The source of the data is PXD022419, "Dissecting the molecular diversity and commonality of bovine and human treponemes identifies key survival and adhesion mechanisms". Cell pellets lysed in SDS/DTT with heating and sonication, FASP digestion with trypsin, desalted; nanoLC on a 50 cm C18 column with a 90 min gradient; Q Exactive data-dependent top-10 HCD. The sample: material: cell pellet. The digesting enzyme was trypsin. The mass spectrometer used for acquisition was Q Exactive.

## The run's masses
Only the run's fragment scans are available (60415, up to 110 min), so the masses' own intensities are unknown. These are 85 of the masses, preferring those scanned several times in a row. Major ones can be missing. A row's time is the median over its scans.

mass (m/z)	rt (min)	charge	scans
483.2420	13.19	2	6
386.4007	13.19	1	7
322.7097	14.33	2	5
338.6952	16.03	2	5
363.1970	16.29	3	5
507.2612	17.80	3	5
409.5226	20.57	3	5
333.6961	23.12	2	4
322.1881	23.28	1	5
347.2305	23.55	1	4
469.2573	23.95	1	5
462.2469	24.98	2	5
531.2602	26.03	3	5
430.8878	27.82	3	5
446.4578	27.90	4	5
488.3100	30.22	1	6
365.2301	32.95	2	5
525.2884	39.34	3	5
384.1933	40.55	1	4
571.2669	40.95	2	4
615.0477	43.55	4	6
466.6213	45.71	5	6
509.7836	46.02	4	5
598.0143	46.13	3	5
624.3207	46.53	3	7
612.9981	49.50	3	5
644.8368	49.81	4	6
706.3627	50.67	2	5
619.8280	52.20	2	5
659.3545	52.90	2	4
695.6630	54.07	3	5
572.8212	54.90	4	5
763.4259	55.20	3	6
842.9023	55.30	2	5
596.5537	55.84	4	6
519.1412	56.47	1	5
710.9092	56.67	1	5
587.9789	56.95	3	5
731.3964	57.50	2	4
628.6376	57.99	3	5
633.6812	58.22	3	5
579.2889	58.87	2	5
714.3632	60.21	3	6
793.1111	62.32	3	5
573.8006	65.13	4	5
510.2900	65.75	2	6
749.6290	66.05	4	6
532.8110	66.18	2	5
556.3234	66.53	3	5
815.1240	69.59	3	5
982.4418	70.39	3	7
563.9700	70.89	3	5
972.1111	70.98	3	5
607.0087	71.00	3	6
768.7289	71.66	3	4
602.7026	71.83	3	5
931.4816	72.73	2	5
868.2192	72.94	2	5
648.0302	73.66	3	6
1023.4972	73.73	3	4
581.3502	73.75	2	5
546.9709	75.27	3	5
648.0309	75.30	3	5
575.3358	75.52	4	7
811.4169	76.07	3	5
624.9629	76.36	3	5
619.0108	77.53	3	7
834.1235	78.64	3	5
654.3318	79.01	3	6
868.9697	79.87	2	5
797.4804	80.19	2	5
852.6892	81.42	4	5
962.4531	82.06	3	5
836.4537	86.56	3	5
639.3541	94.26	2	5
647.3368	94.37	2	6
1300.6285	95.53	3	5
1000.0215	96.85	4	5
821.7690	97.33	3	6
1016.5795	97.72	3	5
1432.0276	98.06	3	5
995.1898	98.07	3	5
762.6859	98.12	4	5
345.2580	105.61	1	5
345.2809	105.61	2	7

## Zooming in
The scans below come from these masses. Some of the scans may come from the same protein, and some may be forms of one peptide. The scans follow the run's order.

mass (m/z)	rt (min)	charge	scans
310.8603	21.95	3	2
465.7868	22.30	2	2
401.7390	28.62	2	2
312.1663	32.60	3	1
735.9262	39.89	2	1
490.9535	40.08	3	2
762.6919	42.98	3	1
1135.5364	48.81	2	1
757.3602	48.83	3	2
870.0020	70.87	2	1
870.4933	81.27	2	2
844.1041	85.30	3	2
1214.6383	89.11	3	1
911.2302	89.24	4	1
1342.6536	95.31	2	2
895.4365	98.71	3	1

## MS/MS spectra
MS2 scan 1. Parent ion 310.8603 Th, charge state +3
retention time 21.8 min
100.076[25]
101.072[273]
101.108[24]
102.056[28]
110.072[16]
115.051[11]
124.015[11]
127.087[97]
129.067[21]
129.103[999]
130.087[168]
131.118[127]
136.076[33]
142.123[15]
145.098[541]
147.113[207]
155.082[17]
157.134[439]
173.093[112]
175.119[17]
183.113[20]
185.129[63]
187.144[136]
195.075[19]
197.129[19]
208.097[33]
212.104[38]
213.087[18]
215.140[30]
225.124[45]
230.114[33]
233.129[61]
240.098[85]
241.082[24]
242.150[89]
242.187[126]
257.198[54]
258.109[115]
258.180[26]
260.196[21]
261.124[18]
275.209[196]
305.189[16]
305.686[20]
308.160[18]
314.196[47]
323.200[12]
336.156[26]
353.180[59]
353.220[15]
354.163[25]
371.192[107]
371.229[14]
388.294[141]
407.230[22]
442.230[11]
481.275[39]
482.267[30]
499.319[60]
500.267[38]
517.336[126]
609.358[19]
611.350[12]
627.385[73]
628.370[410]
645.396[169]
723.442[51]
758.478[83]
Assignments:
ion	m/z
y1 +K	147.113
y2 +K	275.209
y3 +L	388.294
y4 +E	517.336
y5 +Q	645.396
y5++	323.200
y6 +L	758.478
b2 +TA	173.093
y1-H2O	129.103
y1-NH3	130.087
y2-H2O	257.198
y5-H2O	627.385
y5-NH3	628.370
y5-H2O++	314.196
y6-NH3++	371.229
b2-H2O	155.082
a2	145.098
a3	258.180
internal LQE-H2O	353.180
internal LQE	371.192
internal ALQE	442.230
Imm-Q	101.072
Imm-K	101.108
Imm-E	102.056
ID: TALQELKK, very high
Protein: DJ-1/PfpI family protein (FUT82_01105, A0AAE6IWM4, Treponema phagedenis)

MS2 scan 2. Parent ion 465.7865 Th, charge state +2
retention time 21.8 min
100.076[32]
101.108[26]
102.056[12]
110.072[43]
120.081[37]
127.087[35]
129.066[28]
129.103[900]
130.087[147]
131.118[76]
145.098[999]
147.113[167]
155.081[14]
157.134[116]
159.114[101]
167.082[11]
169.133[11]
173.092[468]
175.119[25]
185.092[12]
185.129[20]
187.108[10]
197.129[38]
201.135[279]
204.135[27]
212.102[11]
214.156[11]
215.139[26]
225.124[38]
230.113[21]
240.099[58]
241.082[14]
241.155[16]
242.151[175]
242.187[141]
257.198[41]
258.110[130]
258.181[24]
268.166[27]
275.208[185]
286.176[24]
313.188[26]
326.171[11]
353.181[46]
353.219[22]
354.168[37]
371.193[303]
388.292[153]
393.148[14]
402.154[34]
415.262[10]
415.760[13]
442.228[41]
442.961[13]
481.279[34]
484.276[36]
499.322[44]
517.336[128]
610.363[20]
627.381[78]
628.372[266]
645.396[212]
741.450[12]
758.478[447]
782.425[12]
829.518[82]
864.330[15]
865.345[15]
The same neutral mass as scan 1, in a different charge state and at about the same time. The peaks in common include scan 1's b2, y1, y2, y3, y4, y5 and y6.
Assignments:
ion	m/z
y1 +K	147.113
y2 +K	275.208
y3 +L	388.292
y4 +E	517.336
y5 +Q	645.396
y6 +L	758.478
y7 +A	829.518
y7++	415.262
b2 +TA	173.092
b3 +L	286.176
y1-H2O	129.103
y1-NH3	130.087
y2-H2O	257.198
y4-H2O	499.322
y5-H2O	627.381
y5-NH3	628.372
y6-NH3	741.450
b2-H2O	155.081
b3-H2O	268.166
a2	145.098
a3	258.181
internal AL-CO	157.134
internal AL	185.129
internal LQ-CO	214.156
internal QE-CO	230.113
internal QE-H2O	240.099
internal LQ	242.151
internal LK	242.187
internal QE	258.110
internal ALQ	313.188
internal LQE-H2O	353.181
internal LQE	371.193
internal ALQE	442.228
internal LQEL	484.276
Imm-K	101.108
Imm-E	102.056
ID: TALQELKK, very high
Protein: DJ-1/PfpI family protein (FUT82_01105, A0AAE6IWM4, Treponema phagedenis)

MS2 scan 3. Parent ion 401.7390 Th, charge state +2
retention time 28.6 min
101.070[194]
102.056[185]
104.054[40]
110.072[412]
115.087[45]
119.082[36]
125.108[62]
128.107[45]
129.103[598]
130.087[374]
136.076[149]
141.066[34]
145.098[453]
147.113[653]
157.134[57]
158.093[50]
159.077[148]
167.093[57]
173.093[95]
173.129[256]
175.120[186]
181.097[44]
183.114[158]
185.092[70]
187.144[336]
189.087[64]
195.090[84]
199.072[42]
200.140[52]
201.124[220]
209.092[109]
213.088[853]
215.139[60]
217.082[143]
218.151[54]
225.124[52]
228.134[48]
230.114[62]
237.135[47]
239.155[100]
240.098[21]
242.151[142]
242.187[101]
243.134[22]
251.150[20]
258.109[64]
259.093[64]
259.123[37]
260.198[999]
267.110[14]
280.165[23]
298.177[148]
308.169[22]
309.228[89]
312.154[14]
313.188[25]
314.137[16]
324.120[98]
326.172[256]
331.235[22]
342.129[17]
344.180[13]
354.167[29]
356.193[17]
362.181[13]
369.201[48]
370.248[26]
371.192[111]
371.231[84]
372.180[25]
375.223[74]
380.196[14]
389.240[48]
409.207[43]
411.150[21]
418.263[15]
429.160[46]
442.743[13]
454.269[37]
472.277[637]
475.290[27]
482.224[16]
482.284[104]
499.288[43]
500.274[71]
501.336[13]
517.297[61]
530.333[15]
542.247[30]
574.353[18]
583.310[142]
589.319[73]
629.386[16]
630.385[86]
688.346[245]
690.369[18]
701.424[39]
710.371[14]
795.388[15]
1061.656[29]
Against scan 2, this peptide measures about 128.10 Da lighter. The peaks in common include that scan's b2 and y1. Shifted by that mass: scan 2's y3 to 260.198 (y2 here), y4 to 389.240 (y3 here), y5 to 517.297 (y4 here), y6 to 630.385 (y5 here), y7 to 701.424 (y6 here).
Assignments:
ion	m/z
y1 +K	147.113
y2 +L	260.198
y3 +E	389.240
y4 +Q	517.297
y5 +L	630.385
y6 +A	701.424
b2 +TA	173.093
y1-H2O	129.103
y1-NH3	130.087
y2-H2O	242.187
y3-H2O	371.231
y4-H2O	499.288
y4-NH3	500.274
a2	145.098
internal ALQ	313.188
internal LQE	371.192
Imm-Q	101.070
Imm-E	102.056
ID: TALQELK, very high
Protein: DJ-1/PfpI family protein (FUT82_01105, A0AAE6IWM4, Treponema phagedenis)

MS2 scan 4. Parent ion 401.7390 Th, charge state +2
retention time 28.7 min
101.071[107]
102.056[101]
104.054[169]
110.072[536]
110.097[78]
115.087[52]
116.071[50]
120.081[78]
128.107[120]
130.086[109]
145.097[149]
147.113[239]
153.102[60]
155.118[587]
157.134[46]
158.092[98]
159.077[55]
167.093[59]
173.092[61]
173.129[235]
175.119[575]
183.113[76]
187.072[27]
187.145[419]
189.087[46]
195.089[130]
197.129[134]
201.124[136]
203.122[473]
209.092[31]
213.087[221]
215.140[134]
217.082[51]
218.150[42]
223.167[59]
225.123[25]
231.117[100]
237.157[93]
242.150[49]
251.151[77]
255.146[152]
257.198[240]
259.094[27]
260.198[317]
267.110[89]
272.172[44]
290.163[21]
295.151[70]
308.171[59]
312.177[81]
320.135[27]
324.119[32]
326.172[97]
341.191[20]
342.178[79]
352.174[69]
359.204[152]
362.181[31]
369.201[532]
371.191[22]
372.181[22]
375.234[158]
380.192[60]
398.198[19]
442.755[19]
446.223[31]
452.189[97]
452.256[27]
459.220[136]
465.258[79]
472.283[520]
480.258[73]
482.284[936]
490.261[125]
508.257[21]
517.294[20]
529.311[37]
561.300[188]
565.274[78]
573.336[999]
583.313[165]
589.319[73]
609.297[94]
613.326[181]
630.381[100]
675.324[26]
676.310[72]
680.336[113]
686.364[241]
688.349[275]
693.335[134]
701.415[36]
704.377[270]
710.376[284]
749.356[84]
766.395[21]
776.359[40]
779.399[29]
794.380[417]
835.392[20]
The same precursor as scan 3 and at about the same time. Recurring here: scan 3's b2, y1, y2, y4, y5 and y6.
Assignments:
ion	m/z
y1 +K	147.113
y2 +L	260.198
y4 +QE	517.294
y5 +L	630.381
y6 +A	701.415
b2 +TA	173.092
y1-NH3	130.086
a2	145.097
Imm-Q	101.071
Imm-E	102.056
ID: TALQELK, high
Protein: DJ-1/PfpI family protein (FUT82_01105, A0AAE6IWM4, Treponema phagedenis)
Probably mixed in: VTQLHEANPMLGHR (4+, m/z 401.46): y1 175.119, b2 201.124, y2 312.177, y3 369.201, y4 482.284, y5 613.326, y6 710.376, b7 779.399

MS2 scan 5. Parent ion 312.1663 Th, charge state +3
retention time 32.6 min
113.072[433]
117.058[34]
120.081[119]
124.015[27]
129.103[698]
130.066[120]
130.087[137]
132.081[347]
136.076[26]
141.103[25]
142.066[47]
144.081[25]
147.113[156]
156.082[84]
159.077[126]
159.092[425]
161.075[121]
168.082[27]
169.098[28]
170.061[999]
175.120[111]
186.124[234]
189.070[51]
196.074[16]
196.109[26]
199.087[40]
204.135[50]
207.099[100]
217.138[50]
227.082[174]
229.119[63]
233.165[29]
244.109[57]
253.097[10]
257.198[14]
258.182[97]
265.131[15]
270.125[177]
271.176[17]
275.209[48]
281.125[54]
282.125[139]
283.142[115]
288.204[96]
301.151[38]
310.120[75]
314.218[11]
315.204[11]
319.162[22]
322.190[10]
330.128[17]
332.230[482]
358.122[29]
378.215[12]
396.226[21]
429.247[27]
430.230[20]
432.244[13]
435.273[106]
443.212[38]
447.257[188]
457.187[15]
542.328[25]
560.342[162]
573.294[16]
Assignments:
ion	m/z
y1 +K	147.113
y2 +K	275.209
y3 +G	332.230
y4 +D	447.257
y5 +L	560.342
b2 +WG	244.109
y1-H2O	129.103
y1-NH3	130.087
y2-H2O	257.198
y2-NH3	258.182
y3-H2O	314.218
y3-NH3	315.204
y4-H2O	429.247
y4-NH3	430.230
y5-H2O	542.328
internal DGK	301.151
Imm-W	159.092
ID: WGMLDGKK, very high
Protein: DJ-1/PfpI family protein (FUT82_01105, A0AAE6IWM4, Treponema phagedenis)

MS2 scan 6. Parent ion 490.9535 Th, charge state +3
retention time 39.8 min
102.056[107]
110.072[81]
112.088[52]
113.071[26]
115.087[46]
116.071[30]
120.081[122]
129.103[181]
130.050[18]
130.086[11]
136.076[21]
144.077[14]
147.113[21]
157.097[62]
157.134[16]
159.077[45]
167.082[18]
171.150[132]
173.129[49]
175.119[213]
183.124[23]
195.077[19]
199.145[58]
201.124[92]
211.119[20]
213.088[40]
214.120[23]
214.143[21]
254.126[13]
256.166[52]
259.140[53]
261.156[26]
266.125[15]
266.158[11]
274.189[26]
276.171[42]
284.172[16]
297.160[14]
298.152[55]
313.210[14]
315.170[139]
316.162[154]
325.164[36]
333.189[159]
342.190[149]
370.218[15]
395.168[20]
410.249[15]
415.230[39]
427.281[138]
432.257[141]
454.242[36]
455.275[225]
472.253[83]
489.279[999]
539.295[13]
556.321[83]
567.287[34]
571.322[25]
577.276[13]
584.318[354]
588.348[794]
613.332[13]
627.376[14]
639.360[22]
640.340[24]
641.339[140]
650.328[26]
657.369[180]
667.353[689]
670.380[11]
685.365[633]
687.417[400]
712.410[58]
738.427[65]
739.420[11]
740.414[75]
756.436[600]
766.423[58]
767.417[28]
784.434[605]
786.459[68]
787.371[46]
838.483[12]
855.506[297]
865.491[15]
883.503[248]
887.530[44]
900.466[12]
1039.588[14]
Assignments:
ion	m/z
y1 +R	175.119
y2 +T	276.171
y3 +G	333.189
y4 +V	432.257
y5 +G	489.279
y6 +V	588.348
y7 +V	687.417
y9 +TV	887.530
b3 +RAN	342.190
b4 +I	455.275
b5 +E	584.318
b6 +T	685.365
b7 +V	784.434
b8 +V	883.503
b10 +VG	1039.588
y2-NH3	259.140
y3-NH3	316.162
y4-NH3	415.230
y5-NH3	472.253
y6-NH3	571.322
b2-NH3	211.119
b3-NH3	325.164
b5-NH3	567.287
b6-H2O	667.353
b7-H2O	766.423
b8-H2O	865.491
a4	427.281
a5	556.321
a6	657.369
a7	756.436
a8	855.506
internal VG-CO	129.103
internal VG	157.097
internal GT	159.077
internal VV-CO	171.150
internal TV-CO	173.129
internal VV	199.145
internal TV	201.124
internal GVG	214.120
internal VVG	256.166
internal GVGT	315.170
Imm-E	102.056
Imm-R-NH3	112.088
ID: RANIETVVVGVGTR, very high
Protein: DJ-1/PfpI family protein (FUT82_01105, A0AAE6IWM4, Treponema phagedenis)

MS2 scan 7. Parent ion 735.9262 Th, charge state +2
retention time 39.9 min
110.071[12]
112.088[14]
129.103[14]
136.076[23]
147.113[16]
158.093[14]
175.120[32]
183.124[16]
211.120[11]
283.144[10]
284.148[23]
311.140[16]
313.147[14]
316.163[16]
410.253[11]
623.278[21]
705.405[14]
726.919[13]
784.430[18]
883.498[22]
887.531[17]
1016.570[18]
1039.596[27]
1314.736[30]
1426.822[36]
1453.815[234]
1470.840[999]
The same neutral mass as scan 6, in a different charge state and at about the same time. The peaks in common include scan 6's b7, b8, b10, y1 and y9.
Assignments:
ion	m/z
y1 +R	175.120
y9	887.531
y10 +E	1016.570
y13 +ANI	1314.736
b7	784.430
b8 +V	883.498
b10 +VG	1039.596
y1-NH3	158.093
y3-NH3	316.163
b2-NH3	211.120
precursor-H2O++	726.919
precursor	1470.840
Imm-R-NH3	112.088
ID: RANIETVVVGVGTR, high
Protein: DJ-1/PfpI family protein (FUT82_01105, A0AAE6IWM4, Treponema phagedenis)

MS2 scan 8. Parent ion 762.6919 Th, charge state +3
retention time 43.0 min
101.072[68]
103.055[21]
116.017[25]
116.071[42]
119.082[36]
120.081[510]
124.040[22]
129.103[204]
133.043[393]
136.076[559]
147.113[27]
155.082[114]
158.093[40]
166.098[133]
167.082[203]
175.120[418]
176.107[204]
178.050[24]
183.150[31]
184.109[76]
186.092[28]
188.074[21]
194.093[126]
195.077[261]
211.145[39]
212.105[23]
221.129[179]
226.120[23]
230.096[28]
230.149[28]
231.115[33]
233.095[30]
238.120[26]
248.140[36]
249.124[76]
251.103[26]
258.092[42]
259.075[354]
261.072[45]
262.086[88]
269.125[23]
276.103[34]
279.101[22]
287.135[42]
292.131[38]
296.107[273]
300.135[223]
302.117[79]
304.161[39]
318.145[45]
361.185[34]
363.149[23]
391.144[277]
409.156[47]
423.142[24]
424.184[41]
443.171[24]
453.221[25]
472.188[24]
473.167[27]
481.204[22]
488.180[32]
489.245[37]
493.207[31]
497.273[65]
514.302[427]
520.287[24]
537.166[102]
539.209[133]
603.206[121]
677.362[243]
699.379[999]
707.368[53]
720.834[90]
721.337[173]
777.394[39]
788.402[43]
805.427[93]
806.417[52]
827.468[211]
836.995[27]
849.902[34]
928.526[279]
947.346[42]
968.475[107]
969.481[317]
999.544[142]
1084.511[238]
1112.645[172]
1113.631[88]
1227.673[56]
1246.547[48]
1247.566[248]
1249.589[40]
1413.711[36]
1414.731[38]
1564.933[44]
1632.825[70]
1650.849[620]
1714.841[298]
Assignments:
ion	m/z
y1 +R	175.120
y2 +E	304.161
y3 +G	361.185
y4 +Q	489.245
y6 +PL	699.379
y7 +K	827.468
y8 +T	928.526
y10 +LA	1112.645
y11 +D	1227.673
y13++ +GE	707.368
y16 +PGM(+15.99)	1714.841
b2 +FT	249.124
b3 +C(+57.02)	409.156
y1-NH3	158.093
y2-NH3	287.135
y16-CH4SO	1650.849
b2-H2O	231.115
b3-H2O	391.144
a2	221.129
internal GM(+15.99)G	262.086
internal PGM(+15.99)	302.117
internal YPG	318.145
internal PGM(+15.99)GE	488.180
internal PGM(+15.99)GED	603.206
Imm-Q	101.072
Imm-F	120.081
Imm-C(cam)	133.043
Imm-Y	136.076
ID: FTC(+57.02)YPGM(+15.99)GEDLATKPLQGER, very high
Protein: DJ-1/PfpI family protein (FUT82_01105, A0AAE6IWM4, Treponema phagedenis)

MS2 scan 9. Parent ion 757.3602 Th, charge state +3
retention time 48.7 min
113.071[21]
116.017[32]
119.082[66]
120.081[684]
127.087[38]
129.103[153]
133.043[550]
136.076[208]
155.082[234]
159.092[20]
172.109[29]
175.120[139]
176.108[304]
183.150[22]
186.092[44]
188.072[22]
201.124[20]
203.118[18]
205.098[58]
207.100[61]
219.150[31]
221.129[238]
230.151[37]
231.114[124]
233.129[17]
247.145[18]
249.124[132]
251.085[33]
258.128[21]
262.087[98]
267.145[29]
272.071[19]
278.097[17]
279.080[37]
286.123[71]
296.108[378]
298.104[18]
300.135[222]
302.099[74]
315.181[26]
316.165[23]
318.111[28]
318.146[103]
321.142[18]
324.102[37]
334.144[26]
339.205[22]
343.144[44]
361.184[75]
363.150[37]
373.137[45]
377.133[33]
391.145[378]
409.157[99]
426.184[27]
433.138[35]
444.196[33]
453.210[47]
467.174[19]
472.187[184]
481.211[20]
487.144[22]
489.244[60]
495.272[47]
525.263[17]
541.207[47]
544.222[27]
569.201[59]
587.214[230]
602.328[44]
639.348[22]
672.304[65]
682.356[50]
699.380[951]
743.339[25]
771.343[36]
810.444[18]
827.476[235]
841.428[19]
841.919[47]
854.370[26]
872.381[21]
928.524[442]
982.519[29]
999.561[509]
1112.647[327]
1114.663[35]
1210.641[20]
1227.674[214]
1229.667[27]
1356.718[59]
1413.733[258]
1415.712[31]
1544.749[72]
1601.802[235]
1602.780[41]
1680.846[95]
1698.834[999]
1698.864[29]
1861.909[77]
Relative to scan 8, the neutral mass is about 16.00 Da lighter. Shared peaks include scan 8's y1, y3, y4, y6, y7, y8, y10 and y11.
Assignments:
ion	m/z
y1 +R	175.120
y3 +GE	361.184
y4 +Q	489.244
y5 +L	602.328
y6 +P	699.380
y7 +K	827.476
y8 +T	928.524
y9 +A	999.561
y10 +L	1112.647
y11 +D	1227.674
y12 +E	1356.718
y13 +G	1413.733
y15 +GM	1601.802
y17 +YP	1861.909
b2 +FT	249.124
b3 +C(+57.02)	409.157
y6-NH3	682.356
y7-NH3	810.444
y11-NH3	1210.641
y16-H2O	1680.846
b2-H2O	231.114
b3-H2O	391.145
a2	221.129
internal PG-CO	127.087
internal PG	155.082
internal TK	230.151
internal TC(+57.02)	262.087
internal PGM	286.123
internal C(+57.02)Y-CO	296.108
internal GED	302.099
internal MGE	318.111
internal YPG	318.146
internal C(+57.02)Y	324.102
internal PLQ	339.205
internal PGMG	343.144
internal MGED	433.138
internal PGMGE	472.187
internal PGMGED	587.214
Imm-F	120.081
Imm-C(cam)	133.043
Imm-Y	136.076
ID: FTC(+57.02)YPGMGEDLATKPLQGER, very high
Protein: DJ-1/PfpI family protein (FUT82_01105, A0AAE6IWM4, Treponema phagedenis)

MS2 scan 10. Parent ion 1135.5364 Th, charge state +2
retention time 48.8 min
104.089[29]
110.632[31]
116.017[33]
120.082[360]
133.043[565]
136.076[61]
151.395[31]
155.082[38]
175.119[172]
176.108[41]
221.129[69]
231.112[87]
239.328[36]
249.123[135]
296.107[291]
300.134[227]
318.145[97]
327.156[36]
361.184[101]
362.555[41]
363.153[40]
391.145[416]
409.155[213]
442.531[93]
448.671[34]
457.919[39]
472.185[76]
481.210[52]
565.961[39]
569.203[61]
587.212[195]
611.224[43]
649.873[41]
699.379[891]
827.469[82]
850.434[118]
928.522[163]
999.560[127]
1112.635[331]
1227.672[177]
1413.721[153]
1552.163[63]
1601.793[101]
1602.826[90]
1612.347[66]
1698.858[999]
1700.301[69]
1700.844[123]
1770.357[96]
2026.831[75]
Same neutral mass as scan 9, at another charge and at about the same time. Recurring here: scan 9's y3, y6, y7, y8, y9, y10, y11 and y15.
Assignments:
ion	m/z
y1 +R	175.119
y3 +GE	361.184
y6 +PLQ	699.379
y7 +K	827.469
y8 +T	928.522
y9 +A	999.560
y10 +L	1112.635
y11 +D	1227.672
y15	1601.793
y16 +P	1698.858
b2 +FT	249.123
b3 +C(+57.02)	409.155
b2-H2O	231.112
b3-H2O	391.145
a2	221.129
internal PG	155.082
internal YPG	318.145
internal PGMGE	472.185
internal PGMGED	587.212
Imm-F	120.082
Imm-C(cam)	133.043
Imm-Y	136.076
ID: FTC(+57.02)YPGMGEDLATKPLQGER, very high
Protein: DJ-1/PfpI family protein (FUT82_01105, A0AAE6IWM4, Treponema phagedenis)

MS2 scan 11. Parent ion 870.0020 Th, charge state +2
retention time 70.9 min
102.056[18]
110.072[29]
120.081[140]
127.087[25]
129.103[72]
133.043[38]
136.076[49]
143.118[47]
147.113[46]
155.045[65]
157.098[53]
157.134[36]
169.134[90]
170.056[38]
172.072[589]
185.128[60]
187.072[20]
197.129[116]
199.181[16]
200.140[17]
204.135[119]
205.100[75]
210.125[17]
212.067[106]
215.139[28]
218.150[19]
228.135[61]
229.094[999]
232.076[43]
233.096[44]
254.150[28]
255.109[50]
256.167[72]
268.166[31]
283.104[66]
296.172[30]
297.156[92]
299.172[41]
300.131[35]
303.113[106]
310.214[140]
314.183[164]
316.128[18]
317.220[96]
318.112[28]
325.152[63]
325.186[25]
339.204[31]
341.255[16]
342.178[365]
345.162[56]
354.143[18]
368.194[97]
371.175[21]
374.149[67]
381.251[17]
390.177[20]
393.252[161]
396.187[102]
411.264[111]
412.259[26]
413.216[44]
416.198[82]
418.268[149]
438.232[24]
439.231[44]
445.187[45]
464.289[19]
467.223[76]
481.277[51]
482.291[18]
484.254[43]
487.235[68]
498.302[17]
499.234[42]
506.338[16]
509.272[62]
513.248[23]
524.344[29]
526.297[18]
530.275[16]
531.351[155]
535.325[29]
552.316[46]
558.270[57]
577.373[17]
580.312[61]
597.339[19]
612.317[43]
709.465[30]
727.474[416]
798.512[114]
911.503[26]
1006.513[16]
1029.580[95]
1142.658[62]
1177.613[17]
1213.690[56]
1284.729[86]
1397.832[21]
Assignments:
ion	m/z
y1 +K	147.113
y2 +G	204.135
y3 +L	317.220
y4 +T	418.268
y5 +L	531.351
y7 +PV	727.474
y8 +A	798.512
y10 +C(+57.02)A	1029.580
y11 +I	1142.658
y13 +AA	1284.729
y14 +I	1397.832
b2 +NG	172.072
b3 +G	229.094
b4 +I	342.178
b6 +IA	526.297
b7 +A	597.339
y1-H2O	129.103
y7-H2O	709.465
b2-NH3	155.045
b3-NH3	212.067
b4-NH3	325.152
b5-NH3	438.232
b6-NH3	509.272
b7-NH3	580.312
a4	314.183
a6	498.302
internal IA-CO	157.134
internal PV-CO	169.134
internal IA	185.128
internal PV	197.129
internal LT	215.139
internal GGI	228.135
internal C(+57.02)A	232.076
internal IAA	256.167
internal APV	268.166
internal C(+57.02)AA	303.113
internal PVL	310.214
internal AAPV	339.204
internal AIC(+57.02)	345.162
internal APVL	381.251
internal PVLT	411.264
internal AAIC(+57.02)	416.198
internal PVLTL	524.344
Imm-C(cam)	133.043
ID: NGGIIAAIC(+57.02)AAPVLTLGK, very high
Protein: DJ-1/PfpI family protein (FUT82_01105, A0AAE6IWM4, Treponema phagedenis)

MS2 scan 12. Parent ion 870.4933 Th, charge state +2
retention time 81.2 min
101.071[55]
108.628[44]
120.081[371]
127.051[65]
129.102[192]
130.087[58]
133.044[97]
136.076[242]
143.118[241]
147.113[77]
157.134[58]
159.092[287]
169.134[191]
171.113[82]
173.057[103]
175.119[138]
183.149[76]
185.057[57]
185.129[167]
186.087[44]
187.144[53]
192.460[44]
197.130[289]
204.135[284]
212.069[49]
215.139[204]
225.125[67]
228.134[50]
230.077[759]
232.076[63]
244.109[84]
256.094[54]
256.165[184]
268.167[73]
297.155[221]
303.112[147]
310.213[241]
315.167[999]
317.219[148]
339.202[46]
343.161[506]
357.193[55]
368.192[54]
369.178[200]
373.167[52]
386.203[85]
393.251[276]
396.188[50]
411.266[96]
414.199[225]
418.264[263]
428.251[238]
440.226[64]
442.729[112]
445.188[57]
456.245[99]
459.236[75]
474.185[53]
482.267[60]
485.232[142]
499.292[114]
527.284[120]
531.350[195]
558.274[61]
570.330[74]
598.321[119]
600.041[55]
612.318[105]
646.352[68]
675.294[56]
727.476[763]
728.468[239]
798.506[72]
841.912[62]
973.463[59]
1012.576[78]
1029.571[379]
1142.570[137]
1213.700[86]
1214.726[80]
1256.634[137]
Against scan 11, this peptide measures about 0.98 Da heavier. The peaks in common include scan 11's y1, y2, y3, y4, y5, y7, y8 and y10. Moved by the same mass: scan 11's b2 to 173.057, b3 to 230.077, b4 to 343.161, b6 to 527.284, b7 to 598.321.
Assignments:
ion	m/z
y1 +K	147.113
y2 +G	204.135
y3 +L	317.219
y4 +T	418.264
y5 +L	531.350
y7 +PV	727.476
y8 +A	798.506
y10 +C(+57.02)A	1029.571
y12 +AI	1213.700
b2 +N(+0.98)G	173.057
b3 +G	230.077
b4 +I	343.161
b5 +I	456.245
b6 +A	527.284
b7 +A	598.321
y1-H2O	129.102
y1-NH3	130.087
b3-H2O	212.069
a4	315.167
a5	428.251
a6	499.292
internal GGI	228.134
internal IAA	256.165
internal APV	268.167
internal C(+57.02)AA	303.112
internal PVL	310.213
internal AAPV	339.202
Imm-C(cam)	133.044
ID: N(+0.98)GGIIAAIC(+57.02)AAPVLTLGK, very high
Protein: DJ-1/PfpI family protein (FUT82_01105, A0AAE6IWM4, Treponema phagedenis)

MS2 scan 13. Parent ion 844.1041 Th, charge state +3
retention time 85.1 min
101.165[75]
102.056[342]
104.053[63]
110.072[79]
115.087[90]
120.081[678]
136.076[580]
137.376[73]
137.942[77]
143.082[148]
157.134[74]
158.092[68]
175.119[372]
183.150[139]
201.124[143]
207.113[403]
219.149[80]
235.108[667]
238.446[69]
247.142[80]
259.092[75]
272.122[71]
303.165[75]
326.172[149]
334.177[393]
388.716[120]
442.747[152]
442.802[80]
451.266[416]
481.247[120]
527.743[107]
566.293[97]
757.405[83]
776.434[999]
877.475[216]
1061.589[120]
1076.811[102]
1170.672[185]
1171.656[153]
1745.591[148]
Assignments:
ion	m/z
y1 +R	175.119
y3 +YL	451.266
y4 +D	566.293
y6 +PI	776.434
y6++	388.716
y7 +T	877.475
y9 +AI	1061.589
b2 +AY	235.108
b3 +V	334.177
b4 +F	481.247
y1-NH3	158.092
a2	207.113
internal VF-CO	219.149
internal VF	247.142
internal EE	259.092
internal PID	326.172
Imm-E	102.056
Imm-F	120.081
Imm-Y	136.076
ID: AYVFIANGFEEVEAITPIDYLR, high
Protein: DJ-1/PfpI family protein (FUT82_01105, A0AAE6IWM4, Treponema phagedenis)

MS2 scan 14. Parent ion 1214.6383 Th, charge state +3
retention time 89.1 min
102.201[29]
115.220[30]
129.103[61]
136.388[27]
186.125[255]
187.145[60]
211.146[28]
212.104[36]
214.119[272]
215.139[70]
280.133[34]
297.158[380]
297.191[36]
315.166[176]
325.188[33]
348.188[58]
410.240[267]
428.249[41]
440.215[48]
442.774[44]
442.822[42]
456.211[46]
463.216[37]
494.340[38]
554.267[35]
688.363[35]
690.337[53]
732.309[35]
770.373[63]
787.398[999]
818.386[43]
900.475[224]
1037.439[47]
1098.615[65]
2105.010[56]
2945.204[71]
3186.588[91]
Assignments:
ion	m/z
y3 +NSK	348.188
y4 +D	463.216
y7 +GGL	690.337
y8 +P	787.398
y9 +L	900.475
y11 +VV	1098.615
b2 +NV	214.119
b3 +T	315.166
b4 +I	428.249
y1-H2O	129.103
y8-NH3	770.373
b3-H2O	297.158
b4-H2O	410.240
a2	186.125
internal TI-CO	187.145
internal LP	211.146
internal PGG	212.104
internal TI	215.139
internal LPGG	325.188
internal PGGLD	440.215
ID: NVTIIC(+57.02)DTELNEVLEKTDETLLVVLPGGLDNSK, high
Protein: DJ-1/PfpI family protein (FUT82_01105, A0AAE6IWM4, Treponema phagedenis)

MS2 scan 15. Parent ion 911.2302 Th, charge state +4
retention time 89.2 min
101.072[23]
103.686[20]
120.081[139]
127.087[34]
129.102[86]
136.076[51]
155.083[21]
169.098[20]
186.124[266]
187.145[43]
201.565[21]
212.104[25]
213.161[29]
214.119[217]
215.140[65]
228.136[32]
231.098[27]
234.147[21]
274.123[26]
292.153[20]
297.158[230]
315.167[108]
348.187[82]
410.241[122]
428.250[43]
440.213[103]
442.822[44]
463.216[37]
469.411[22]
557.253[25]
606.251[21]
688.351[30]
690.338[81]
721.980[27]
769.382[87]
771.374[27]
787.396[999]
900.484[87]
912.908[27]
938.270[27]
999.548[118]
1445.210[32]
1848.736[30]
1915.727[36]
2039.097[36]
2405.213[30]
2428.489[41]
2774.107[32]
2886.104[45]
The same neutral mass as scan 14, at another charge and at about the same time. Recurring here: scan 14's b2, b3, b4, y3, y4, y7, y8 and y9.
Assignments:
ion	m/z
y2 +SK	234.147
y3 +N	348.187
y4 +D	463.216
y7 +GGL	690.338
y8 +P	787.396
y9 +L	900.484
y10 +V	999.548
b2 +NV	214.119
b3 +T	315.167
b4 +I	428.250
y1-H2O	129.102
y8-H2O	769.382
b3-H2O	297.158
b4-H2O	410.241
a2	186.124
internal PG-CO	127.087
internal PG	155.083
internal TI-CO	187.145
internal PGG	212.104
internal VL	213.161
internal TI	215.140
internal LN	228.136
internal TE	231.098
internal IC(+57.02)	274.123
internal PGGLD	440.213
ID: NVTIIC(+57.02)DTELNEVLEKTDETLLVVLPGGLDNSK, high
Protein: DJ-1/PfpI family protein (FUT82_01105, A0AAE6IWM4, Treponema phagedenis)

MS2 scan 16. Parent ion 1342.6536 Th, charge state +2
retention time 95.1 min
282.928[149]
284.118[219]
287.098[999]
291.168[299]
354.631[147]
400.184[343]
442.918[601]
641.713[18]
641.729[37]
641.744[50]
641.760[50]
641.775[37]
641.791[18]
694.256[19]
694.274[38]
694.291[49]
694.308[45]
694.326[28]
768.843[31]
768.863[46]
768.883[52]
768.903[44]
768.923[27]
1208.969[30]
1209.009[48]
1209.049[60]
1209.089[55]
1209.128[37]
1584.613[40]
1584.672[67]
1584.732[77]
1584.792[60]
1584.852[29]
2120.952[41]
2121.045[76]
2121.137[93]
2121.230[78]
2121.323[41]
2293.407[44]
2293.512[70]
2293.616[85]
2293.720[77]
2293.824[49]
Assignments:
ion	m/z
y3 +SGK	291.168
b3 +DGN	287.098
b4 +I	400.184
ID: DGNIITGC(+57.02)GAGAAEEFSFALIEAVSGK, low
Protein: DJ-1/PfpI family protein (FUT82_01105, A0AAE6IWM4, Treponema phagedenis), if the peptide is right

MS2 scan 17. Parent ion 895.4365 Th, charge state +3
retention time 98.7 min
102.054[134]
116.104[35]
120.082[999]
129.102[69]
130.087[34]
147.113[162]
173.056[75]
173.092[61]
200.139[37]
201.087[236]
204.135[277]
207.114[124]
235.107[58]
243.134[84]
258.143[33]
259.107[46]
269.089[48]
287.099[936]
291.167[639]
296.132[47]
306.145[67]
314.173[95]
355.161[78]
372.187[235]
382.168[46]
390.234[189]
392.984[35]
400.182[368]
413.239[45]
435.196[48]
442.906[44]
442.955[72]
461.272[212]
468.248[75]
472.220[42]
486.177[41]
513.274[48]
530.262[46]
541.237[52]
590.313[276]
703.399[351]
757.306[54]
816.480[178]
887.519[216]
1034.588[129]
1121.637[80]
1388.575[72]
Assignments:
ion	m/z
y1 +K	147.113
y2 +G	204.135
y3 +S	291.167
y4 +V	390.234
y5 +A	461.272
y6 +E	590.313
y7 +I	703.399
y8 +L	816.480
y9 +A	887.519
y10 +F	1034.588
b2 +DG	173.056
b3 +N	287.099
b4 +I	400.182
y1-H2O	129.102
y1-NH3	130.087
b3-H2O	269.089
b4-H2O	382.168
a3	259.107
a4	372.187
internal AE-CO	173.092
internal AE	201.087
internal FS-CO	207.114
internal FS	235.107
internal IE	243.134
internal AVS	258.143
internal SFA	306.145
internal IEA	314.173
internal IEAV	413.239
Imm-E	102.054
Imm-F	120.082
ID: DGNIITGC(+57.02)GAGAAEEFSFALIEAVSGK, very high
Protein: DJ-1/PfpI family protein (FUT82_01105, A0AAE6IWM4, Treponema phagedenis)

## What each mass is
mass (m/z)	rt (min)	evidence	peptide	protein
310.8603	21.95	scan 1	TALQELKK	DJ-1/PfpI family protein (A0AAE6IWM4)
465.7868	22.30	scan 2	TALQELKK	DJ-1/PfpI family protein (A0AAE6IWM4)
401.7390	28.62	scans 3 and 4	TALQELK	DJ-1/PfpI family protein (A0AAE6IWM4)
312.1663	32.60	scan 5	WGMLDGKK	DJ-1/PfpI family protein (A0AAE6IWM4)
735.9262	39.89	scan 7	RANIETVVVGVGTR	DJ-1/PfpI family protein (A0AAE6IWM4)
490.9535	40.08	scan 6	RANIETVVVGVGTR	DJ-1/PfpI family protein (A0AAE6IWM4)
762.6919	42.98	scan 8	FTC(+57.02)YPGM(+15.99)GEDLATKPLQGER	DJ-1/PfpI family protein (A0AAE6IWM4)
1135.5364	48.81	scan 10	FTC(+57.02)YPGMGEDLATKPLQGER	DJ-1/PfpI family protein (A0AAE6IWM4)
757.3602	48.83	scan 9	FTC(+57.02)YPGMGEDLATKPLQGER	DJ-1/PfpI family protein (A0AAE6IWM4)
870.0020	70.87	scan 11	NGGIIAAIC(+57.02)AAPVLTLGK	DJ-1/PfpI family protein (A0AAE6IWM4)
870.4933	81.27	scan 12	N(+0.98)GGIIAAIC(+57.02)AAPVLTLGK	DJ-1/PfpI family protein (A0AAE6IWM4)
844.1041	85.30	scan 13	AYVFIANGFEEVEAITPIDYLR	DJ-1/PfpI family protein (A0AAE6IWM4)
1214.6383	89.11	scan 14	NVTIIC(+57.02)DTELNEVLEKTDETLLVVLPGGLDNSK	DJ-1/PfpI family protein (A0AAE6IWM4)
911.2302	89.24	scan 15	NVTIIC(+57.02)DTELNEVLEKTDETLLVVLPGGLDNSK	DJ-1/PfpI family protein (A0AAE6IWM4)
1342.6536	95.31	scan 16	DGNIITGC(+57.02)GAGAAEEFSFALIEAVSGK (uncertain)	DJ-1/PfpI family protein (A0AAE6IWM4), if the peptide is right
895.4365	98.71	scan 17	DGNIITGC(+57.02)GAGAAEEFSFALIEAVSGK	DJ-1/PfpI family protein (A0AAE6IWM4)

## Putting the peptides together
- Scans 1, 2, 3, 4, 5, 6, 7, 8, 9, 10, 11, 12, 13, 14, 15 and 17: 9 peptides of DJ-1/PfpI family protein (FUT82_01105, A0AAE6IWM4, Treponema phagedenis). These scans cover residues 9-44, 51-83, 101-146 and 150-184 of its 189 residues. Scan 16 may belong here too.